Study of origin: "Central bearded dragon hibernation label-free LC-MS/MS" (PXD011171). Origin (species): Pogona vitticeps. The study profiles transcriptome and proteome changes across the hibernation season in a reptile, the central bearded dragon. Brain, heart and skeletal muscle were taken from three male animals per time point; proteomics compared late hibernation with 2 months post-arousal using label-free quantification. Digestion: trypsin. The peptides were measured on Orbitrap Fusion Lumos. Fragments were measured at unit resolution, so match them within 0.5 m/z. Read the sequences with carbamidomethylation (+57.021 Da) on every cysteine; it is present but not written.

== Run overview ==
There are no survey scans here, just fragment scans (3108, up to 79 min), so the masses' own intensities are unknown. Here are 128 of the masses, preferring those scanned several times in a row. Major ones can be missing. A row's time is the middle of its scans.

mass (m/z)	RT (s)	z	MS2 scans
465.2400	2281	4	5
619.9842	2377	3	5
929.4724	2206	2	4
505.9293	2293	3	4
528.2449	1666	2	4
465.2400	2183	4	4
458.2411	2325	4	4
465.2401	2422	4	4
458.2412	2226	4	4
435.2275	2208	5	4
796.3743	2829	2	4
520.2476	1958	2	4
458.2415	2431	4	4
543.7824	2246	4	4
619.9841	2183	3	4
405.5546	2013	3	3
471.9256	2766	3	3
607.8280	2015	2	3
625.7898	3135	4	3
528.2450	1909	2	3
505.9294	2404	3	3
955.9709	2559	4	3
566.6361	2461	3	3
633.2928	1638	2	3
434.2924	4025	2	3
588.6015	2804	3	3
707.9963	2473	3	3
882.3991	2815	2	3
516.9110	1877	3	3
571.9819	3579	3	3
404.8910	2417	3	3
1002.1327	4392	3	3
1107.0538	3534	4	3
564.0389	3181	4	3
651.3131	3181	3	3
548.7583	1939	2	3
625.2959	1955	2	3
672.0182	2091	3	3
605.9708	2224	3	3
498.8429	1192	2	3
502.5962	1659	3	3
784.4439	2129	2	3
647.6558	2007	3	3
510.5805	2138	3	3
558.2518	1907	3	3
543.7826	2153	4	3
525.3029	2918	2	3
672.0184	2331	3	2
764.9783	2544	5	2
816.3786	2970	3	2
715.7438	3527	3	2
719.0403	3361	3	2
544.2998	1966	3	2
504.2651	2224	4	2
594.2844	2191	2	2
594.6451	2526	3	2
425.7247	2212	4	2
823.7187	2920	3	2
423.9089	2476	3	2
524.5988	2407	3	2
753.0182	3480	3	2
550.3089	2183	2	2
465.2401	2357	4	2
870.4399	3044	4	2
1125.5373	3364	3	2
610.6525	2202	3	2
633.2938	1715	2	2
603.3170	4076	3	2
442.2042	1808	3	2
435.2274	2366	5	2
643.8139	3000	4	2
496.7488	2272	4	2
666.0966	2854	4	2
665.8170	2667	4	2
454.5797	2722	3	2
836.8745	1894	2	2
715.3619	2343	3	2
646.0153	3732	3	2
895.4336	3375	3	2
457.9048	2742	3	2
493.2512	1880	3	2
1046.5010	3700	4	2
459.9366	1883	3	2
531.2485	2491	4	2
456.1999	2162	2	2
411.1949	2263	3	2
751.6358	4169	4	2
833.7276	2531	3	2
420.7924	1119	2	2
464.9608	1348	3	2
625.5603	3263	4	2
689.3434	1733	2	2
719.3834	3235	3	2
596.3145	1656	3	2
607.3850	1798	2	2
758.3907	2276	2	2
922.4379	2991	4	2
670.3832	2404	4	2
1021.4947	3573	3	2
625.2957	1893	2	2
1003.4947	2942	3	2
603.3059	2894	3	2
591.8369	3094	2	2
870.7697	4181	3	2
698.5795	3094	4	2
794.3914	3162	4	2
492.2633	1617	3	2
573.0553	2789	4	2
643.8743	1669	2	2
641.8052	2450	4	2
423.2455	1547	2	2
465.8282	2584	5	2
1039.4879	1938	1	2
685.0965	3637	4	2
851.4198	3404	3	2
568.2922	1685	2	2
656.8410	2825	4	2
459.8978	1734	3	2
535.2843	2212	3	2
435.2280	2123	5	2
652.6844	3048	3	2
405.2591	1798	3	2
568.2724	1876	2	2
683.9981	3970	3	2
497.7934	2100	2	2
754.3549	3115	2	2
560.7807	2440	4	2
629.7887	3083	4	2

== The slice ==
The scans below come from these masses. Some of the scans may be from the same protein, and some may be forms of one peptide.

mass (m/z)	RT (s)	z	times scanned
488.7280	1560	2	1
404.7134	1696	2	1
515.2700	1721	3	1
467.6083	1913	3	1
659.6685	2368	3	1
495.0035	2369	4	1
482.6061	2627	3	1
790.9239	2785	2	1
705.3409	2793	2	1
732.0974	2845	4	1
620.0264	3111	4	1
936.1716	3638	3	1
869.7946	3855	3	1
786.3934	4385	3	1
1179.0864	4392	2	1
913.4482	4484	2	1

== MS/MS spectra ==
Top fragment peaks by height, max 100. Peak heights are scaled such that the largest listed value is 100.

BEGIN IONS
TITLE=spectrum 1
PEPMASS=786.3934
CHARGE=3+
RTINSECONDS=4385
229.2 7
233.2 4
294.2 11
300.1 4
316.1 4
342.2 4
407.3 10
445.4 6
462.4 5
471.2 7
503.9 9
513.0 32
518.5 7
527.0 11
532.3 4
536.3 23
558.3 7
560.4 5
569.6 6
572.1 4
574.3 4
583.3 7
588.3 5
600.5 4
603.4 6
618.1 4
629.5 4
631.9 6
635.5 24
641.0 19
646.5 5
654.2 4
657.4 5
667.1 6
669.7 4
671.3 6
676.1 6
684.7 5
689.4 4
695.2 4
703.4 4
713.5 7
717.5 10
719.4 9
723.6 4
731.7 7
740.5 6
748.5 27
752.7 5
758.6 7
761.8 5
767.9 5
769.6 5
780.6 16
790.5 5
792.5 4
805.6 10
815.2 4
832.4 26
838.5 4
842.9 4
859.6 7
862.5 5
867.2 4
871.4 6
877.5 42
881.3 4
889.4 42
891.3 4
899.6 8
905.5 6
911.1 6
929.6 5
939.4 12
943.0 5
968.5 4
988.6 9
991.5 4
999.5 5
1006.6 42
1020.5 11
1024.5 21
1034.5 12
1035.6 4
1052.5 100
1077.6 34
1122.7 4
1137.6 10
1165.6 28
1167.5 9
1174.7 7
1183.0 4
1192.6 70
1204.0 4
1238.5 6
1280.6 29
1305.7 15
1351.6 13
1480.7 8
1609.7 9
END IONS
Assignment: IFDRNADGYLDAEELVEIFK (99%)
Protein: Calglandulin (TNNC2, A0A6J0URS6)
Fragment matches: 1052.5 [b9+] | 1192.6 [y10+] | 889.4 [b8+] | 877.5 [y7+] | 1006.6 [y8+] | 1077.6 [y9+] | 1280.6 [b11+] | 1165.6 [b10+] | 748.5 [y6+] | 832.4 [b7+] | 635.5 [y5+] | 536.3 [y4+] | 1024.5 [a9+] | 641.0 [b11++] | 780.6 [precursor-H2O+++] | 1305.7 [y11+] | 1351.6 [b12+] | 1034.5 [b9-H2O+] | 294.2 [y2+] | 527.0 [b9++] | 407.3 [y3+] | 1137.6 [a10+] | 805.6 [b14++] | 1609.7 [b14+] | 503.9 [y8++] | 988.6 [y8-H2O+] | 1480.7 [b13+] | 583.3 [b10++] | 871.4 [b8-H2O+] | 646.5 [b5+] | 1122.7 [y19++] | 233.2 [a2+] | 991.5 [y17++] | 689.4 [a6+] | 532.3 [b4+] | 1035.6 [b9-H2O+ M+1]

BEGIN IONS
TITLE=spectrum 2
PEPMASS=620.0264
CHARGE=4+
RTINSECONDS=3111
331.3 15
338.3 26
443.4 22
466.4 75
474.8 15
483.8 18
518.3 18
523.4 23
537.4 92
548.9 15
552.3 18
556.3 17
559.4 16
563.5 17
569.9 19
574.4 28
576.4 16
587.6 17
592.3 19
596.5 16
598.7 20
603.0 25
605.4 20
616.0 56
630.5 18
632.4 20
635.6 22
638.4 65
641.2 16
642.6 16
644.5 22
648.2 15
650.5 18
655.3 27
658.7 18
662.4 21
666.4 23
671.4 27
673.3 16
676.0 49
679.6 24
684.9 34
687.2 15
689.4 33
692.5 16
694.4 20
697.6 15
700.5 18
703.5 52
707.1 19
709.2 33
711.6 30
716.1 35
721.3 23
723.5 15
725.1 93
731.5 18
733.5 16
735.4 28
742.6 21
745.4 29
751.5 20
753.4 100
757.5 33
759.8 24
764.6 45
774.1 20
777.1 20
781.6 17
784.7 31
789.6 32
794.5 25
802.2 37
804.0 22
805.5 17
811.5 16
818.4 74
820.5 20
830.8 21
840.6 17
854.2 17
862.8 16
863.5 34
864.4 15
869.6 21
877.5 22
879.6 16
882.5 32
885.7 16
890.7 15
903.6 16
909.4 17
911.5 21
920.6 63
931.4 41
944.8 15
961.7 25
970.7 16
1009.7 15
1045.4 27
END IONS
Assignment: YGMHSLEINKCDFEDTAQYR (99%)
Protein: Myomesin-1 isoform X1 (MYOM1, A0ABM5GB75)
Fragment matches: 753.4 [y6+] | 725.1 [b12++] | 537.4 [y4+] | 466.4 [y3+] | 818.4 [b7+] | 638.4 [y5+] | 920.6 [b15++] | 616.0 [precursor-H2O++++] | 931.4 [b8+] | 689.4 [b6+] | 882.5 [y7+] | 735.4 [y6-H2O+] | 671.4 [b6-H2O+ or b17+++] | 338.3 [y2+] | 774.1 [y12++] | 587.6 [b10++] | 576.4 [b5+]

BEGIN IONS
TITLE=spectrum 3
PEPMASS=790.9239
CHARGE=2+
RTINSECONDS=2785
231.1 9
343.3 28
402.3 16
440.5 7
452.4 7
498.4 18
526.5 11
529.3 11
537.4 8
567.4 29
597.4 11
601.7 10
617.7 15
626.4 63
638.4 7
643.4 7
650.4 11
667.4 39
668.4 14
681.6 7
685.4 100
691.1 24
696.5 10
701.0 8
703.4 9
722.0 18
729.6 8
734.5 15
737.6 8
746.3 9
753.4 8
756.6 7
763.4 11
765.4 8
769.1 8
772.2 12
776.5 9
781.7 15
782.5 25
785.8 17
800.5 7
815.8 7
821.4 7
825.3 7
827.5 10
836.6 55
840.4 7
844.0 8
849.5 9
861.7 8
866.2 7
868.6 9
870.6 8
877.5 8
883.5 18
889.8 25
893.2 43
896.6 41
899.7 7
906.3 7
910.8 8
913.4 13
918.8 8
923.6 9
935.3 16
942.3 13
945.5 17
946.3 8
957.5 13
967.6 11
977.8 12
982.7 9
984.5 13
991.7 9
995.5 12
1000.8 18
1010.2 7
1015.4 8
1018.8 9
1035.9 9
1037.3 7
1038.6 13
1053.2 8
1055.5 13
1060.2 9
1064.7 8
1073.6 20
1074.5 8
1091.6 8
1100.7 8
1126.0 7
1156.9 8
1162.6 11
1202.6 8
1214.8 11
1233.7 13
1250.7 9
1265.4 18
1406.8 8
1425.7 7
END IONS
Assignment: ISEPVAALDPADRAR (99%)
Protein: Myomesin-1 isoform X1 (MYOM1, A0ABM5GB75)
Fragment matches: 685.4 [y6+] | 626.4 [y12++] | 896.6 [b9+] | 667.4 [y6-H2O+] | 691.1 [y13++] | 498.4 [a5+] | 402.3 [y3+] | 734.5 [y14++] | 1055.5 [y10+] | 984.5 [y9+] | 913.4 [y8+] | 1038.6 [y10-NH3+] | 650.4 [b7-H2O+] | 597.4 [b6+] | 967.6 [y9-NH3+] | 526.5 [b5+] | 763.4 [b8-H2O+] | 868.6 [a9+] | 1064.7 [b11+] | 753.4 [a8+] | 1406.8 [b14+] | 800.5 [y7+]

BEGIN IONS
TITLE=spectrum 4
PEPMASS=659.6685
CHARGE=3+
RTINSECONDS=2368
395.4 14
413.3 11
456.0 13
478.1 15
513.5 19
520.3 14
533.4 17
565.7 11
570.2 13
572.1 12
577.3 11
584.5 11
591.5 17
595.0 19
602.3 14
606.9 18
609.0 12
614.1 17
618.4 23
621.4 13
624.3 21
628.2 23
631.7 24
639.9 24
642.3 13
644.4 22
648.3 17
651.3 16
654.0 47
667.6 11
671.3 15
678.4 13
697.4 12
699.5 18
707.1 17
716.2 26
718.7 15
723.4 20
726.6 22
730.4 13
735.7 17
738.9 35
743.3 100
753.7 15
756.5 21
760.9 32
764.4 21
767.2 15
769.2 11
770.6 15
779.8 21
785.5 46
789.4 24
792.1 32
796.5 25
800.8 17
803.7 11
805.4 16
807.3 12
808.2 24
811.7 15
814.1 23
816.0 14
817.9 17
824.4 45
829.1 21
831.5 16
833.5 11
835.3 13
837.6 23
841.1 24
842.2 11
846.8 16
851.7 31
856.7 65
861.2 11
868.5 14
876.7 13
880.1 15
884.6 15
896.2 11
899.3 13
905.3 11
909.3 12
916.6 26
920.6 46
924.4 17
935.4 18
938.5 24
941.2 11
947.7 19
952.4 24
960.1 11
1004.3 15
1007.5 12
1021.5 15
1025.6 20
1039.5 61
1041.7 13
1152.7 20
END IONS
Assignment: HKELESTLSQYQKEEK (99%)
Protein: Myomesin-1 isoform X1 (MYOM1, A0ABM5GB75)
Fragment matches: 856.7 [y14++] | 1039.5 [y8+] | 654.0 [precursor-H2O+++] | 920.6 [y15++] | 824.4 [y6+] | 792.1 [y13++] | 851.7 [b14++] | 938.5 [b8+] | 952.4 [y7+] | 1152.7 [y9+] | 1025.6 [b9+] | 513.5 [b9++] | 533.4 [y4+] | 520.3 [y8++] | 577.3 [b10++ or y9++]

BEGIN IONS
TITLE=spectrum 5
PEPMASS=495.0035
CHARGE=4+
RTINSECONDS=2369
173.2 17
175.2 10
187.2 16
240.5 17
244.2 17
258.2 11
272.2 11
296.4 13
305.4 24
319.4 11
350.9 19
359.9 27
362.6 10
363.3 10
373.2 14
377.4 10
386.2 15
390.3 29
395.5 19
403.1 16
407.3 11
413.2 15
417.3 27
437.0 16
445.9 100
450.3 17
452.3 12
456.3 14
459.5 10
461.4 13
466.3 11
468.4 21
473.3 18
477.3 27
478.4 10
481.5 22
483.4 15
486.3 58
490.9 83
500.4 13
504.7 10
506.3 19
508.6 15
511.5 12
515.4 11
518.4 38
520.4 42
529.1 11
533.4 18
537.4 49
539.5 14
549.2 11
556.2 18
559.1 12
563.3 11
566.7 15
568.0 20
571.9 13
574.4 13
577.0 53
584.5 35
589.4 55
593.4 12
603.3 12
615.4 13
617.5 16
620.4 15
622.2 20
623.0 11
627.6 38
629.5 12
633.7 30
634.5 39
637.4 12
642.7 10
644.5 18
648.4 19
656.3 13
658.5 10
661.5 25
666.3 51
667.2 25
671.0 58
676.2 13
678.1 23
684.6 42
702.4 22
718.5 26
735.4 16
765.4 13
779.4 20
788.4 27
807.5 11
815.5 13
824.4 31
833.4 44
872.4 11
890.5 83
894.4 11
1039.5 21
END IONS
The same neutral mass as scan 4, in a different charge state and at about the same time. Shared peaks include scan 4's y4+, y6+, y8+ and y8++.
Assignment: HKELESTLSQYQKEEK (99%)
Protein: Myomesin-1 isoform X1 (MYOM1, A0ABM5GB75)
Fragment matches: 671.0 [y11++] | 577.0 [y9++] | 520.4 [y8++] | 627.6 [y10++] | 824.4 [y6+] | 661.5 [y5+] | 1039.5 [y8+] | 533.4 [y4+] | 735.4 [y12++] | 637.4 [b5+] | 319.4 [b5++] | 807.5 [b7-H2O+ or y6-NH3+]

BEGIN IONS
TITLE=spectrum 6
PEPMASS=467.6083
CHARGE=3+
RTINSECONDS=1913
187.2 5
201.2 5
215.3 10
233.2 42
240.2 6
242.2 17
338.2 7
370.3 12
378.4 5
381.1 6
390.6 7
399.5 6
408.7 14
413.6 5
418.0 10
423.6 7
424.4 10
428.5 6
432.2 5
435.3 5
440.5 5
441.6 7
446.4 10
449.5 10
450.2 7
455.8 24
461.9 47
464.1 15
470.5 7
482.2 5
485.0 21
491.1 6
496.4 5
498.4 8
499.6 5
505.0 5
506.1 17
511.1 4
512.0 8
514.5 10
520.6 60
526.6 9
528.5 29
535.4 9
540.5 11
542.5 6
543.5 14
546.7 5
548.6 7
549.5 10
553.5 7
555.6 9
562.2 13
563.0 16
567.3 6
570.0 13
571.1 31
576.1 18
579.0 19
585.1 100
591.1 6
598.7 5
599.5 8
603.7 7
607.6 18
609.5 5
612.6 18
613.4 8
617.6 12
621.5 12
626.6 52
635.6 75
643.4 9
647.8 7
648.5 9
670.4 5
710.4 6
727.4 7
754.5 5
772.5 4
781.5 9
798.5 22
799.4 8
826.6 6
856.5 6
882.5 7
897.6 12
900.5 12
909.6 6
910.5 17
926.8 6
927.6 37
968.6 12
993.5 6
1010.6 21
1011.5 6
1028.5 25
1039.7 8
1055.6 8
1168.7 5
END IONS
Assignment: no reliable match

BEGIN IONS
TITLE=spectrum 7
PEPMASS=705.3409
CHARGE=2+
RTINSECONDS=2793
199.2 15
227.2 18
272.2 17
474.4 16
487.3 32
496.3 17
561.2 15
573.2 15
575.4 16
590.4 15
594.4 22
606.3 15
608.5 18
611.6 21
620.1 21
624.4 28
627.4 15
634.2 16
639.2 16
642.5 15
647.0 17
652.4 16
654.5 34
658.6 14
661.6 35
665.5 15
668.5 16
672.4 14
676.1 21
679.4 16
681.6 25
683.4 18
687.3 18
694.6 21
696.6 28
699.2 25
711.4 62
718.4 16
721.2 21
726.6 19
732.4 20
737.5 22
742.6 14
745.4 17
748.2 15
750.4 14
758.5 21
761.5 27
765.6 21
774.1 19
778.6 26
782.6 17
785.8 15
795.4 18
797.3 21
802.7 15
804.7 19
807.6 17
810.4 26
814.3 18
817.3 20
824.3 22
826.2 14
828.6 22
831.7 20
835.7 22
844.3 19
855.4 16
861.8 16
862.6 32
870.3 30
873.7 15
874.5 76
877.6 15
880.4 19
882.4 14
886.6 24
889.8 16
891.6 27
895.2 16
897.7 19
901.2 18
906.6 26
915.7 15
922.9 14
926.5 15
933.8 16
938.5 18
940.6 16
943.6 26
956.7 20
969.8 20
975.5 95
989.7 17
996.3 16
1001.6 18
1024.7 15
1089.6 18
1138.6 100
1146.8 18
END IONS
Assignment: SAIYTYGSAAYSR (95%)
Protein: Myomesin-1 isoform X1 (MYOM1, A0ABM5GB75)
Fragment matches: 1138.6 [y10+] | 975.5 [y9+] | 874.5 [y8+] | 711.4 [y7+] | 654.5 [y6+] | 696.6 [precursor-H2O++] | 496.3 [y4+] | 272.2 [b3+]

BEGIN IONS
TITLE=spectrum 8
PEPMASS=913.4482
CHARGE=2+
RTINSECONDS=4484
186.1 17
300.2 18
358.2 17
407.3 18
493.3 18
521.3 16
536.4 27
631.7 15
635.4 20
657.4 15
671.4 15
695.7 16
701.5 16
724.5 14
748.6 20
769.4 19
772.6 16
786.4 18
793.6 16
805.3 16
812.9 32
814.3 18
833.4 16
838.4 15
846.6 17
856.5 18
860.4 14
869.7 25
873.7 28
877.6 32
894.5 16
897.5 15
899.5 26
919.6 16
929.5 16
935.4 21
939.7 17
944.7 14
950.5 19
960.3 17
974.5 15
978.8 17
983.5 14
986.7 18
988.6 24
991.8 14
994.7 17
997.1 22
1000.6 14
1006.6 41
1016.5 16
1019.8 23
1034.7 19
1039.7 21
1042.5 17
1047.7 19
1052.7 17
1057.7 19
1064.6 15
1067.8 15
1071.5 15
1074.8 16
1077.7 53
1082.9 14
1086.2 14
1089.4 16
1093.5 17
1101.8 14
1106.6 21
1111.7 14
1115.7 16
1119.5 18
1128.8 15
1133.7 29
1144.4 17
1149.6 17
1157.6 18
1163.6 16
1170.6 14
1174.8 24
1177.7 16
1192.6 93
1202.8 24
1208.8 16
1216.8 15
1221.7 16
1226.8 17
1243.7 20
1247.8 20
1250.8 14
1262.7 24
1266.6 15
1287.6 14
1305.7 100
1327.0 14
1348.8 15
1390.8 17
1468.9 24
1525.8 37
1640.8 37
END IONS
Compared with scan 1, the neutral mass is about 531.28 Da lighter. Recurring here: that scan's y4+, y5+, y6+, y7+, y8+, y9+, y10+ and y11+. Shifted by that mass: that scan's b8+ to 358.2 (b4+ here), b9+ to 521.3 (b5+ here).
Assignment: NADGYLDAEELVEIFK (99%)
Protein: Calglandulin (TNNC2, A0A6J0URS6)
Fragment matches: 1305.7 [y11+] | 1192.6 [y10+] | 1077.7 [y9+] | 1006.6 [y8+] | 1525.8 [y13+] | 1640.8 [y14+] | 877.6 [y7+] | 536.4 [y4+] | 988.6 [y8-H2O+] | 1468.9 [y12+] | 635.4 [y5+] | 748.6 [y6+] | 493.3 [a5+] | 407.3 [y3+] | 856.5 [y15++] | 358.2 [b4+] | 186.1 [b2+] | 521.3 [b5+] | 1163.6 [a11+]

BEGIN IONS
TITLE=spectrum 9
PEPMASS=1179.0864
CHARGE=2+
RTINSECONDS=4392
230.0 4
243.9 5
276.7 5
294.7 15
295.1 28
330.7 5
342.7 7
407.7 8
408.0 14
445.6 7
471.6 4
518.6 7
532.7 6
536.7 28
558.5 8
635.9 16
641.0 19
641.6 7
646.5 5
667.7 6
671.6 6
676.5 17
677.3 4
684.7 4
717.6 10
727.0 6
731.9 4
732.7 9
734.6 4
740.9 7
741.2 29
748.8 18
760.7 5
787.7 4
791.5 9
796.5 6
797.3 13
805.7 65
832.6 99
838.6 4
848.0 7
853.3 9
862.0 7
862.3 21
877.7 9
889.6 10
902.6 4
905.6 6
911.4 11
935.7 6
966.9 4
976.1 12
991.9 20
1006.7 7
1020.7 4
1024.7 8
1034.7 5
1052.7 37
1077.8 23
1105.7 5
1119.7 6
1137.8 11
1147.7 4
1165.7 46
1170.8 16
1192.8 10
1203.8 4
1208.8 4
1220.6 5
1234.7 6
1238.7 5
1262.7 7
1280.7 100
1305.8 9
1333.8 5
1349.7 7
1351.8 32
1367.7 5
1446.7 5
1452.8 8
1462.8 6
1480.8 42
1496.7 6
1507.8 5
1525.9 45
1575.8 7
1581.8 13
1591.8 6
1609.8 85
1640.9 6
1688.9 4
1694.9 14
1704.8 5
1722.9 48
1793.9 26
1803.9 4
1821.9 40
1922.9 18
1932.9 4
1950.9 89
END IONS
The same neutral mass as scan 1, at another charge and at about the same time. Shared peaks include scan 1's y4+, y6+, y7+, y8+, y9+, y10+, y11+ and y17++.
Assignment: IFDRNADGYLDAEELVEIFK (99%)
Protein: Calglandulin (TNNC2, A0A6J0URS6)
Fragment matches: 1280.7 [b11+] | 832.6 [b7+] | 1950.9 [b17+] | 1609.8 [b14+] | 805.7 [b14++] | 1722.9 [b15+] | 1165.7 [b10+] | 1525.9 [y13+] | 1480.8 [b13+] | 1821.9 [b16+] | 1052.7 [b9+] | 1351.8 [b12+] | 741.2 [b13++] | 536.7 [y4+] | 1793.9 [a16+] | 1077.8 [y9+] | 862.3 [b15++] | 991.9 [y17++] | 641.0 [b11++] | 748.8 [y6+] | 676.5 [b12++] | 1694.9 [y15-NH3+ or a15+] | 1581.8 [a14+] | 976.1 [b17++] | 1137.8 [a10+] | 1192.8 [y10+] | 717.6 [b6+] | 889.6 [b8+] | 877.7 [y7+] | 1305.8 [y11+] | 1452.8 [a13+] | 1024.7 [a9+] | 407.7 [y3+] | 1006.7 [y8+] | 1262.7 [b11-H2O+] | 518.6 [y4-H2O+] | 1640.9 [y14+] | 1591.8 [b14-H2O+] | 1462.8 [b13-H2O+] | 1333.8 [b12-H2O+] | 1507.8 [y13-H2O+] | 646.5 [b5+] | 1704.8 [b15-H2O+] | 1034.7 [b9-H2O+] | 1147.7 [b10-H2O+] | 1803.9 [b16-H2O+]

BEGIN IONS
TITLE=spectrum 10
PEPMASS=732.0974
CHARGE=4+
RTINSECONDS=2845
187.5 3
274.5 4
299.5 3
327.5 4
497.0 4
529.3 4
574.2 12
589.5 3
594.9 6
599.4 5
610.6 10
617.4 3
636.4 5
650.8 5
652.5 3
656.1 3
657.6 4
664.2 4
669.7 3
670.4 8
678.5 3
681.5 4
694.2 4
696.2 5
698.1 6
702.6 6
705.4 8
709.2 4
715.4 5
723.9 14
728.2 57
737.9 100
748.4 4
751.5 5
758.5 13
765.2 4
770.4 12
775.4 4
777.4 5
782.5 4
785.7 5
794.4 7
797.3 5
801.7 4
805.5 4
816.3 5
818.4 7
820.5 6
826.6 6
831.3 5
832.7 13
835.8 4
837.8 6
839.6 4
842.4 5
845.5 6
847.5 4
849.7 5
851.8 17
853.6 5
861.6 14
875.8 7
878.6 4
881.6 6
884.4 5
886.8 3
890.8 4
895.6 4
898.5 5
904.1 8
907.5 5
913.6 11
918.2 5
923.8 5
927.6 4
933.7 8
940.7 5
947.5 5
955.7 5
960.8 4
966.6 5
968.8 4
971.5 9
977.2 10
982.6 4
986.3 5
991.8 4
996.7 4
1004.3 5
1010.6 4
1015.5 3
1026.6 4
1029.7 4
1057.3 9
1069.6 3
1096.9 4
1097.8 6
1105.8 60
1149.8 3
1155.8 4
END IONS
Assignment: QSGASDAVPCNHWSEGGRGSVELAQAVR (95%)
Protein: formate--tetrahydrofolate ligase (MTHFD1L, A0ABM5G166)
Fragment matches: 1105.8 [y20++] | 851.8 [y16++] | 832.7 [y23+++] | 758.5 [y15++] | 770.4 [y21+++] | 977.2 [y18++ or b19++] | 1057.3 [y19++] | 1029.7 [y10+] | 617.4 [b7+]

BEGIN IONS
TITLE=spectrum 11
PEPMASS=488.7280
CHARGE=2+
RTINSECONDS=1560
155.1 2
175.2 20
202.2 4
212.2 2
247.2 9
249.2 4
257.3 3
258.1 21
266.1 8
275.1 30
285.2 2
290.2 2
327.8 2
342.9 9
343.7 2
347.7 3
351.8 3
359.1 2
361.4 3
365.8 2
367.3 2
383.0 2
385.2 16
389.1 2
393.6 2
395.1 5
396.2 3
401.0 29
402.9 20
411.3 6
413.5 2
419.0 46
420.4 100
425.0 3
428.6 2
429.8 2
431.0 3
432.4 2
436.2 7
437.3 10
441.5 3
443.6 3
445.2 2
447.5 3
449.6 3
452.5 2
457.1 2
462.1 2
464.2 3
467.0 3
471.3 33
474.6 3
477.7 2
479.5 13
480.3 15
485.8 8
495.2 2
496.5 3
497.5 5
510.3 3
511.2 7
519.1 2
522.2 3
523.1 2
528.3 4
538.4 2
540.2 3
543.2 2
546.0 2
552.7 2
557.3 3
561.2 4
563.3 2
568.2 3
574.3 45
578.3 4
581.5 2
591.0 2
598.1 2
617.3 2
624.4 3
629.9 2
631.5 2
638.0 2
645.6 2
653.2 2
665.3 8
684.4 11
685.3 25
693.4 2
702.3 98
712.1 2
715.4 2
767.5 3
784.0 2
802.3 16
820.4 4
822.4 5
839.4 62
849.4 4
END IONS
Assignment: HHQHFDR (99%)
Protein: Myomesin-1 isoform X1 (MYOM1, A0ABM5GB75)
Fragment matches: 420.4 [y6++] | 702.3 [y5+] | 839.4 [y6+] | 574.3 [y4+] | 275.1 [b2+] | 685.3 [y5-NH3+] | 258.1 [b2-NH3+] | 175.2 [y1+] | 802.3 [b6+] | 385.2 [b3-H2O+] | 479.5 [precursor-H2O++] | 684.4 [y5-H2O+] | 437.3 [y3+] | 342.9 [y5-H2O++] | 247.2 [a2+] | 540.2 [b4+] | 522.2 [b4-H2O+] | 290.2 [y2+]

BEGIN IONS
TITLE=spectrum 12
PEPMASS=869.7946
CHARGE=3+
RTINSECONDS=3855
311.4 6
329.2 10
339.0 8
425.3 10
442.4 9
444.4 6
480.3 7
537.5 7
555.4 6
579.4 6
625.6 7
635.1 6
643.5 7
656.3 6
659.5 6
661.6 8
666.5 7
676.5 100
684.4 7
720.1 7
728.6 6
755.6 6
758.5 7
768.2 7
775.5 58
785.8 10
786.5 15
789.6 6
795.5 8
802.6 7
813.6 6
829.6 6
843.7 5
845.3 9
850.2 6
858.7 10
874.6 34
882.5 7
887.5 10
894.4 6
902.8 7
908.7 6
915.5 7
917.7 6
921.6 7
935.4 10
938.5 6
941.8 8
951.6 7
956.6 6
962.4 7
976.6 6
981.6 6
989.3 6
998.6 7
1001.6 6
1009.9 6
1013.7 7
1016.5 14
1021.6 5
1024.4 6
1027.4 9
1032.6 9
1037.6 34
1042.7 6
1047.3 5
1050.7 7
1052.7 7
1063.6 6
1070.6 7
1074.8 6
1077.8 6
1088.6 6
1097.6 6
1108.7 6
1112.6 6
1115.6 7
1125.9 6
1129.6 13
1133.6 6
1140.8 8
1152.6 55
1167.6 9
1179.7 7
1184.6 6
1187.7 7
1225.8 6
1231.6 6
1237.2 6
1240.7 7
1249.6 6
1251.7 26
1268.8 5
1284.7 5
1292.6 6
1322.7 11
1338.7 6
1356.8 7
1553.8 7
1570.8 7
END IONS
Assignment: QSLLLEEKENTAVDYVVPVFTGR (99%)
Protein: Myomesin-1 isoform X1 (MYOM1, A0ABM5GB75)
Fragment matches: 676.5 [y6+] | 775.5 [y7+] | 1152.6 [y10+] | 1037.6 [y9+] | 874.6 [y8+] | 1251.7 [y11+] | 1129.6 [b20-H2O++ or b20-NH3++] | 1322.7 [y12+] | 785.8 [b14++] | 858.7 [b15-H2O++] | 329.2 [b3+] | 425.3 [b4-NH3+] | 442.4 [b4+] | 1027.4 [y18++] | 1167.6 [b10-NH3+] | 339.0 [y6++] | 666.5 [b6-H2O+] | 1356.8 [b12+] | 758.5 [y7-NH3+] | 1570.8 [b14+] | 480.3 [y4+] | 1070.6 [b9+] | 684.4 [b6+] | 643.5 [b11++] | 813.6 [b7+] | 1184.6 [b10+] | 728.6 [b13++] | 555.4 [b5+] | 579.4 [y5+]

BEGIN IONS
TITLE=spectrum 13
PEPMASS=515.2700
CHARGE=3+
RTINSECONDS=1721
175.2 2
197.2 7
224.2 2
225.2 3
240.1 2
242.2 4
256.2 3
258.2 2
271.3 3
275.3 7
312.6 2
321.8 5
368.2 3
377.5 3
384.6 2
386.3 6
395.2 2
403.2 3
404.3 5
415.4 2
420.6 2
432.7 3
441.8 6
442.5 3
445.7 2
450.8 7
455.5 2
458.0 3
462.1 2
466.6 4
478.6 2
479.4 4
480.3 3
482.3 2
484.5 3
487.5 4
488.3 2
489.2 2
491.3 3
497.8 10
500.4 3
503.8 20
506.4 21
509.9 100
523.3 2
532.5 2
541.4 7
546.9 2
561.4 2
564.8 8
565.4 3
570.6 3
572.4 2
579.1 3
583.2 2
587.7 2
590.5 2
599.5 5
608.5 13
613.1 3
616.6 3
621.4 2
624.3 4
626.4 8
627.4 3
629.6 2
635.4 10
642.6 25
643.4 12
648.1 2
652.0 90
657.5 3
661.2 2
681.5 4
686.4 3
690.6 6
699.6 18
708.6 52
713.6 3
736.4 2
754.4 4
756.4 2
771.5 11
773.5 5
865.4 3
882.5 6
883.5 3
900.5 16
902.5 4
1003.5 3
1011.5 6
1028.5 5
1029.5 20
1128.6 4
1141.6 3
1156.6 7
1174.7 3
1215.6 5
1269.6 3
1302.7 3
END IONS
Assignment: KISSVEEETHEKK (99%)
Protein: Myomesin-1 isoform X1 (MYOM1, A0ABM5GB75)
Fragment matches: 652.0 [y11++] | 708.6 [y12++] | 506.4 [y8-H2O++] | 1029.5 [y8+] | 699.6 [b12++ or y12-H2O++] | 900.5 [y7+] | 608.5 [y10++] | 771.5 [y6+] | 635.4 [b11++] | 564.8 [y9++] | 275.3 [y2+] | 541.4 [y4+] | 450.8 [y7++] | 1215.6 [y10+] | 773.5 [b7+] | 404.3 [y3+] | 1128.6 [y9+] | 902.5 [b8+] | 242.2 [b2+] | 1269.6 [b11+] | 1003.5 [b9+] | 225.2 [b2-NH3+] | 1302.7 [y11+]

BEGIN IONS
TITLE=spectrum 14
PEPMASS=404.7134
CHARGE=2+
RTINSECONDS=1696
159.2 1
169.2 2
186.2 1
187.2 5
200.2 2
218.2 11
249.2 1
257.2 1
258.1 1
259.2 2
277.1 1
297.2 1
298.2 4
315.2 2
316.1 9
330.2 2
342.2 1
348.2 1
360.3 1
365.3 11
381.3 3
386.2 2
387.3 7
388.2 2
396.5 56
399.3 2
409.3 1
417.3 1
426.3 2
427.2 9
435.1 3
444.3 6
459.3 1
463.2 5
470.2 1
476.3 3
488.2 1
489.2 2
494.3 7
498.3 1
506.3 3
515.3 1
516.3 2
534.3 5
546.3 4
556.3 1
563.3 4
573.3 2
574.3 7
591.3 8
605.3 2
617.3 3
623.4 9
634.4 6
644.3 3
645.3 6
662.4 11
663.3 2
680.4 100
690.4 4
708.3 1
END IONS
Assignment: KGEEFAK (99%)
Protein: Malate dehydrogenase (MDH2, A0ABM5EMH6)
Fragment matches: 680.4 [y6+] | 662.4 [b6+] | 365.3 [y3+] | 218.2 [y2+] | 427.2 [b4-NH3+] | 623.4 [y5+] | 591.3 [b5+] | 494.3 [y4+] | 574.3 [b5-NH3+] | 645.3 [b6-NH3+] | 634.4 [a6+] | 444.3 [b4+] | 298.2 [b3-NH3+] | 563.3 [a5+] | 644.3 [b6-H2O+] | 476.3 [y4-H2O+] | 605.3 [y5-H2O+] | 573.3 [b5-H2O+] | 200.2 [y2-H2O+] | 169.2 [b2-NH3+]

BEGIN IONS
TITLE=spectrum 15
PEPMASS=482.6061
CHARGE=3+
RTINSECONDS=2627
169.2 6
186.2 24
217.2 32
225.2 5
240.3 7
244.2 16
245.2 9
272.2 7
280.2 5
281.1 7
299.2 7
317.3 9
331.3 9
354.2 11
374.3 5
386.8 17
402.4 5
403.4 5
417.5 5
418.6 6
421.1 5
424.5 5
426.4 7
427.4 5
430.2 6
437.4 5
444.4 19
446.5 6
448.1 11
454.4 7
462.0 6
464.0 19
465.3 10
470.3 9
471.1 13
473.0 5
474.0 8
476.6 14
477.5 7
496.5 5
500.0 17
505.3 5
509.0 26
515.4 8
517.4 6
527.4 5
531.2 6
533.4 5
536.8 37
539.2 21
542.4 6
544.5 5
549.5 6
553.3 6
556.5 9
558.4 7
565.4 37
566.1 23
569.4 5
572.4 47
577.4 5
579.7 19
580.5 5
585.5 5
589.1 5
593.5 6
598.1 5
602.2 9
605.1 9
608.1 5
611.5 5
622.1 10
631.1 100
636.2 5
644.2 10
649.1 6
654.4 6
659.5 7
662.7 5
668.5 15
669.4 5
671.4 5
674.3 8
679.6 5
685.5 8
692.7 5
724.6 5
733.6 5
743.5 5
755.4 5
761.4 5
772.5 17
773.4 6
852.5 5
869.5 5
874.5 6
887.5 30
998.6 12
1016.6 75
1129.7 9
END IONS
Assignment: GKMIEDSLKLSPK (99%)
Protein: Myomesin-1 isoform X1 (MYOM1, A0ABM5GB75)
Fragment matches: 631.1 [y11++] | 1016.6 [y9+] | 572.4 [y5+] | 565.4 [y10++] | 887.5 [y8+] | 509.0 [y9++] | 186.2 [b2+] | 444.4 [y4+ or y8++] | 464.0 [y12+++] | 772.5 [y7+] | 386.8 [y7++] | 500.0 [y9-H2O++] | 244.2 [y2+] | 668.5 [y6-NH3+] | 476.6 [precursor-H2O+++] | 998.6 [y9-H2O+] | 622.1 [y11-H2O++] | 317.3 [b3+] | 1129.7 [y10+] | 331.3 [y3+] | 602.2 [b11++] | 556.5 [y10-H2O++] | 685.5 [y6+] | 674.3 [b6+] | 558.4 [b10++] | 299.2 [b3-H2O+] | 430.2 [b4+] | 874.5 [b8+] | 773.4 [y7+ M+1] | 761.4 [b7+] | 669.4 [y6-NH3+ M+1]

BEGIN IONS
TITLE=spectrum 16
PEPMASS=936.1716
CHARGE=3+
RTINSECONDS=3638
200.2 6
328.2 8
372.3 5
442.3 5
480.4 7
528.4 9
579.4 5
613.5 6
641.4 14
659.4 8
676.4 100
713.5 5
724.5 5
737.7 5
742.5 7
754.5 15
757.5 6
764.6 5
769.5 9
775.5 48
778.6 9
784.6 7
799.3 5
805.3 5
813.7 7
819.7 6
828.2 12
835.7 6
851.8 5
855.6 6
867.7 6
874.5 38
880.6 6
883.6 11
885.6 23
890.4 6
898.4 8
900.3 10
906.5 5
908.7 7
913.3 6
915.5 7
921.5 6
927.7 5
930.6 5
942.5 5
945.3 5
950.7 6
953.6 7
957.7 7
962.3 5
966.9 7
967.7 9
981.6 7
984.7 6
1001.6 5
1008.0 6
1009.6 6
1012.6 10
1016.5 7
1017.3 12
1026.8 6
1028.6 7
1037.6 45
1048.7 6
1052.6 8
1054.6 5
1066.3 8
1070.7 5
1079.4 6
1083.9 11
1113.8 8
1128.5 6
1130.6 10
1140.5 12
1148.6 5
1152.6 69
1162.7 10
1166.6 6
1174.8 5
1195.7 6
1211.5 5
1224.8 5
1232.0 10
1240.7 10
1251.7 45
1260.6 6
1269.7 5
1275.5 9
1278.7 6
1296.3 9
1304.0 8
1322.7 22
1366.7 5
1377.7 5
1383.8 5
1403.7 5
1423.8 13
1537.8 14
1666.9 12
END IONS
Relative to scan 12, this peptide measures about 199.13 Da heavier. Shared peaks include scan 12's y5+, y6+, y7+, y8+, y9+, y10+, y11+ and y12+. Shifted by that mass: scan 12's b3+ to 528.4 (b5+ here), b4+ to 641.4 (b6+ here), b5+ to 754.5 (b7+ here), b6+ to 883.6 (b8+ here), b7+ to 1012.6 (b9+ here).
Assignment: AKQSLLLEEKENTAVDYVVPVFTGR (99%)
Protein: Myomesin-1 isoform X1 (MYOM1, A0ABM5GB75)
Fragment matches: 676.4 [y6+] | 1152.6 [y10+] | 775.5 [y7+] | 1037.6 [y9+] | 1251.7 [y11+] | 874.5 [y8+] | 885.6 [b16++] | 1322.7 [y12+] | 754.5 [b7+] | 1537.8 [y14+] | 641.4 [b6+] | 1423.8 [y13+] | 1140.5 [y20++ or b10+] | 828.2 [b15++] | 1666.9 [y15+] | 1083.9 [y19++] | 883.6 [b8+] | 1012.6 [b9+] | 778.6 [b14++] | 528.4 [b5+] | 769.5 [y14++ or b14-H2O++] | 1066.3 [b19++] | 328.2 [b3+] | 659.4 [y6-NH3+] | 480.4 [y4+] | 1016.5 [b18++] | 757.5 [y7-H2O+] | 200.2 [b2+] | 855.6 [a8+] | 613.5 [a6+] | 1269.7 [b11+] | 579.4 [y5+] | 1383.8 [b12+] | 1366.7 [b12-NH3+] | 442.3 [b8++]

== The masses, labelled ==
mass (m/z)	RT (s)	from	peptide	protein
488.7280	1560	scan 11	HHQHFDR	MYOM1
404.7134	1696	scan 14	KGEEFAK	MDH2
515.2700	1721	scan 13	KISSVEEETHEKK	MYOM1
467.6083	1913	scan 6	unassigned	-
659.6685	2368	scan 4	HKELESTLSQYQKEEK	MYOM1
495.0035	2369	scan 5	HKELESTLSQYQKEEK	MYOM1
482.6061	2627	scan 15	GKMIEDSLKLSPK	MYOM1
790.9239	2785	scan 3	ISEPVAALDPADRAR	MYOM1
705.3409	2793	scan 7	SAIYTYGSAAYSR	MYOM1
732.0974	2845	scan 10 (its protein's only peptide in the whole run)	QSGASDAVPCNHWSEGGRGSVELAQAVR	MTHFD1L (rests on one peptide)
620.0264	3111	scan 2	YGMHSLEINKCDFEDTAQYR	MYOM1
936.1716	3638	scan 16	AKQSLLLEEKENTAVDYVVPVFTGR	MYOM1
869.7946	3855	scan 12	QSLLLEEKENTAVDYVVPVFTGR	MYOM1
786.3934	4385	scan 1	IFDRNADGYLDAEELVEIFK	TNNC2
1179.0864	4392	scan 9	IFDRNADGYLDAEELVEIFK	TNNC2
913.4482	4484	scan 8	NADGYLDAEELVEIFK	TNNC2

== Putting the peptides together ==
- Scans 1, 8 and 9: 2 peptides of Calglandulin (TNNC2, A0A6J0URS6). These scans cover residues 179-198 of its 237 residues.
- Scans 2, 3, 4, 5, 7, 11, 12, 13, 15 and 16: 9 peptides of Myomesin-1 isoform X1 (MYOM1, A0ABM5GB75). These scans cover residues 9-15, 19-34, 37-49, 122-134, 138-162, 202-214, 307-326 and 574-588 of its 1745 residues.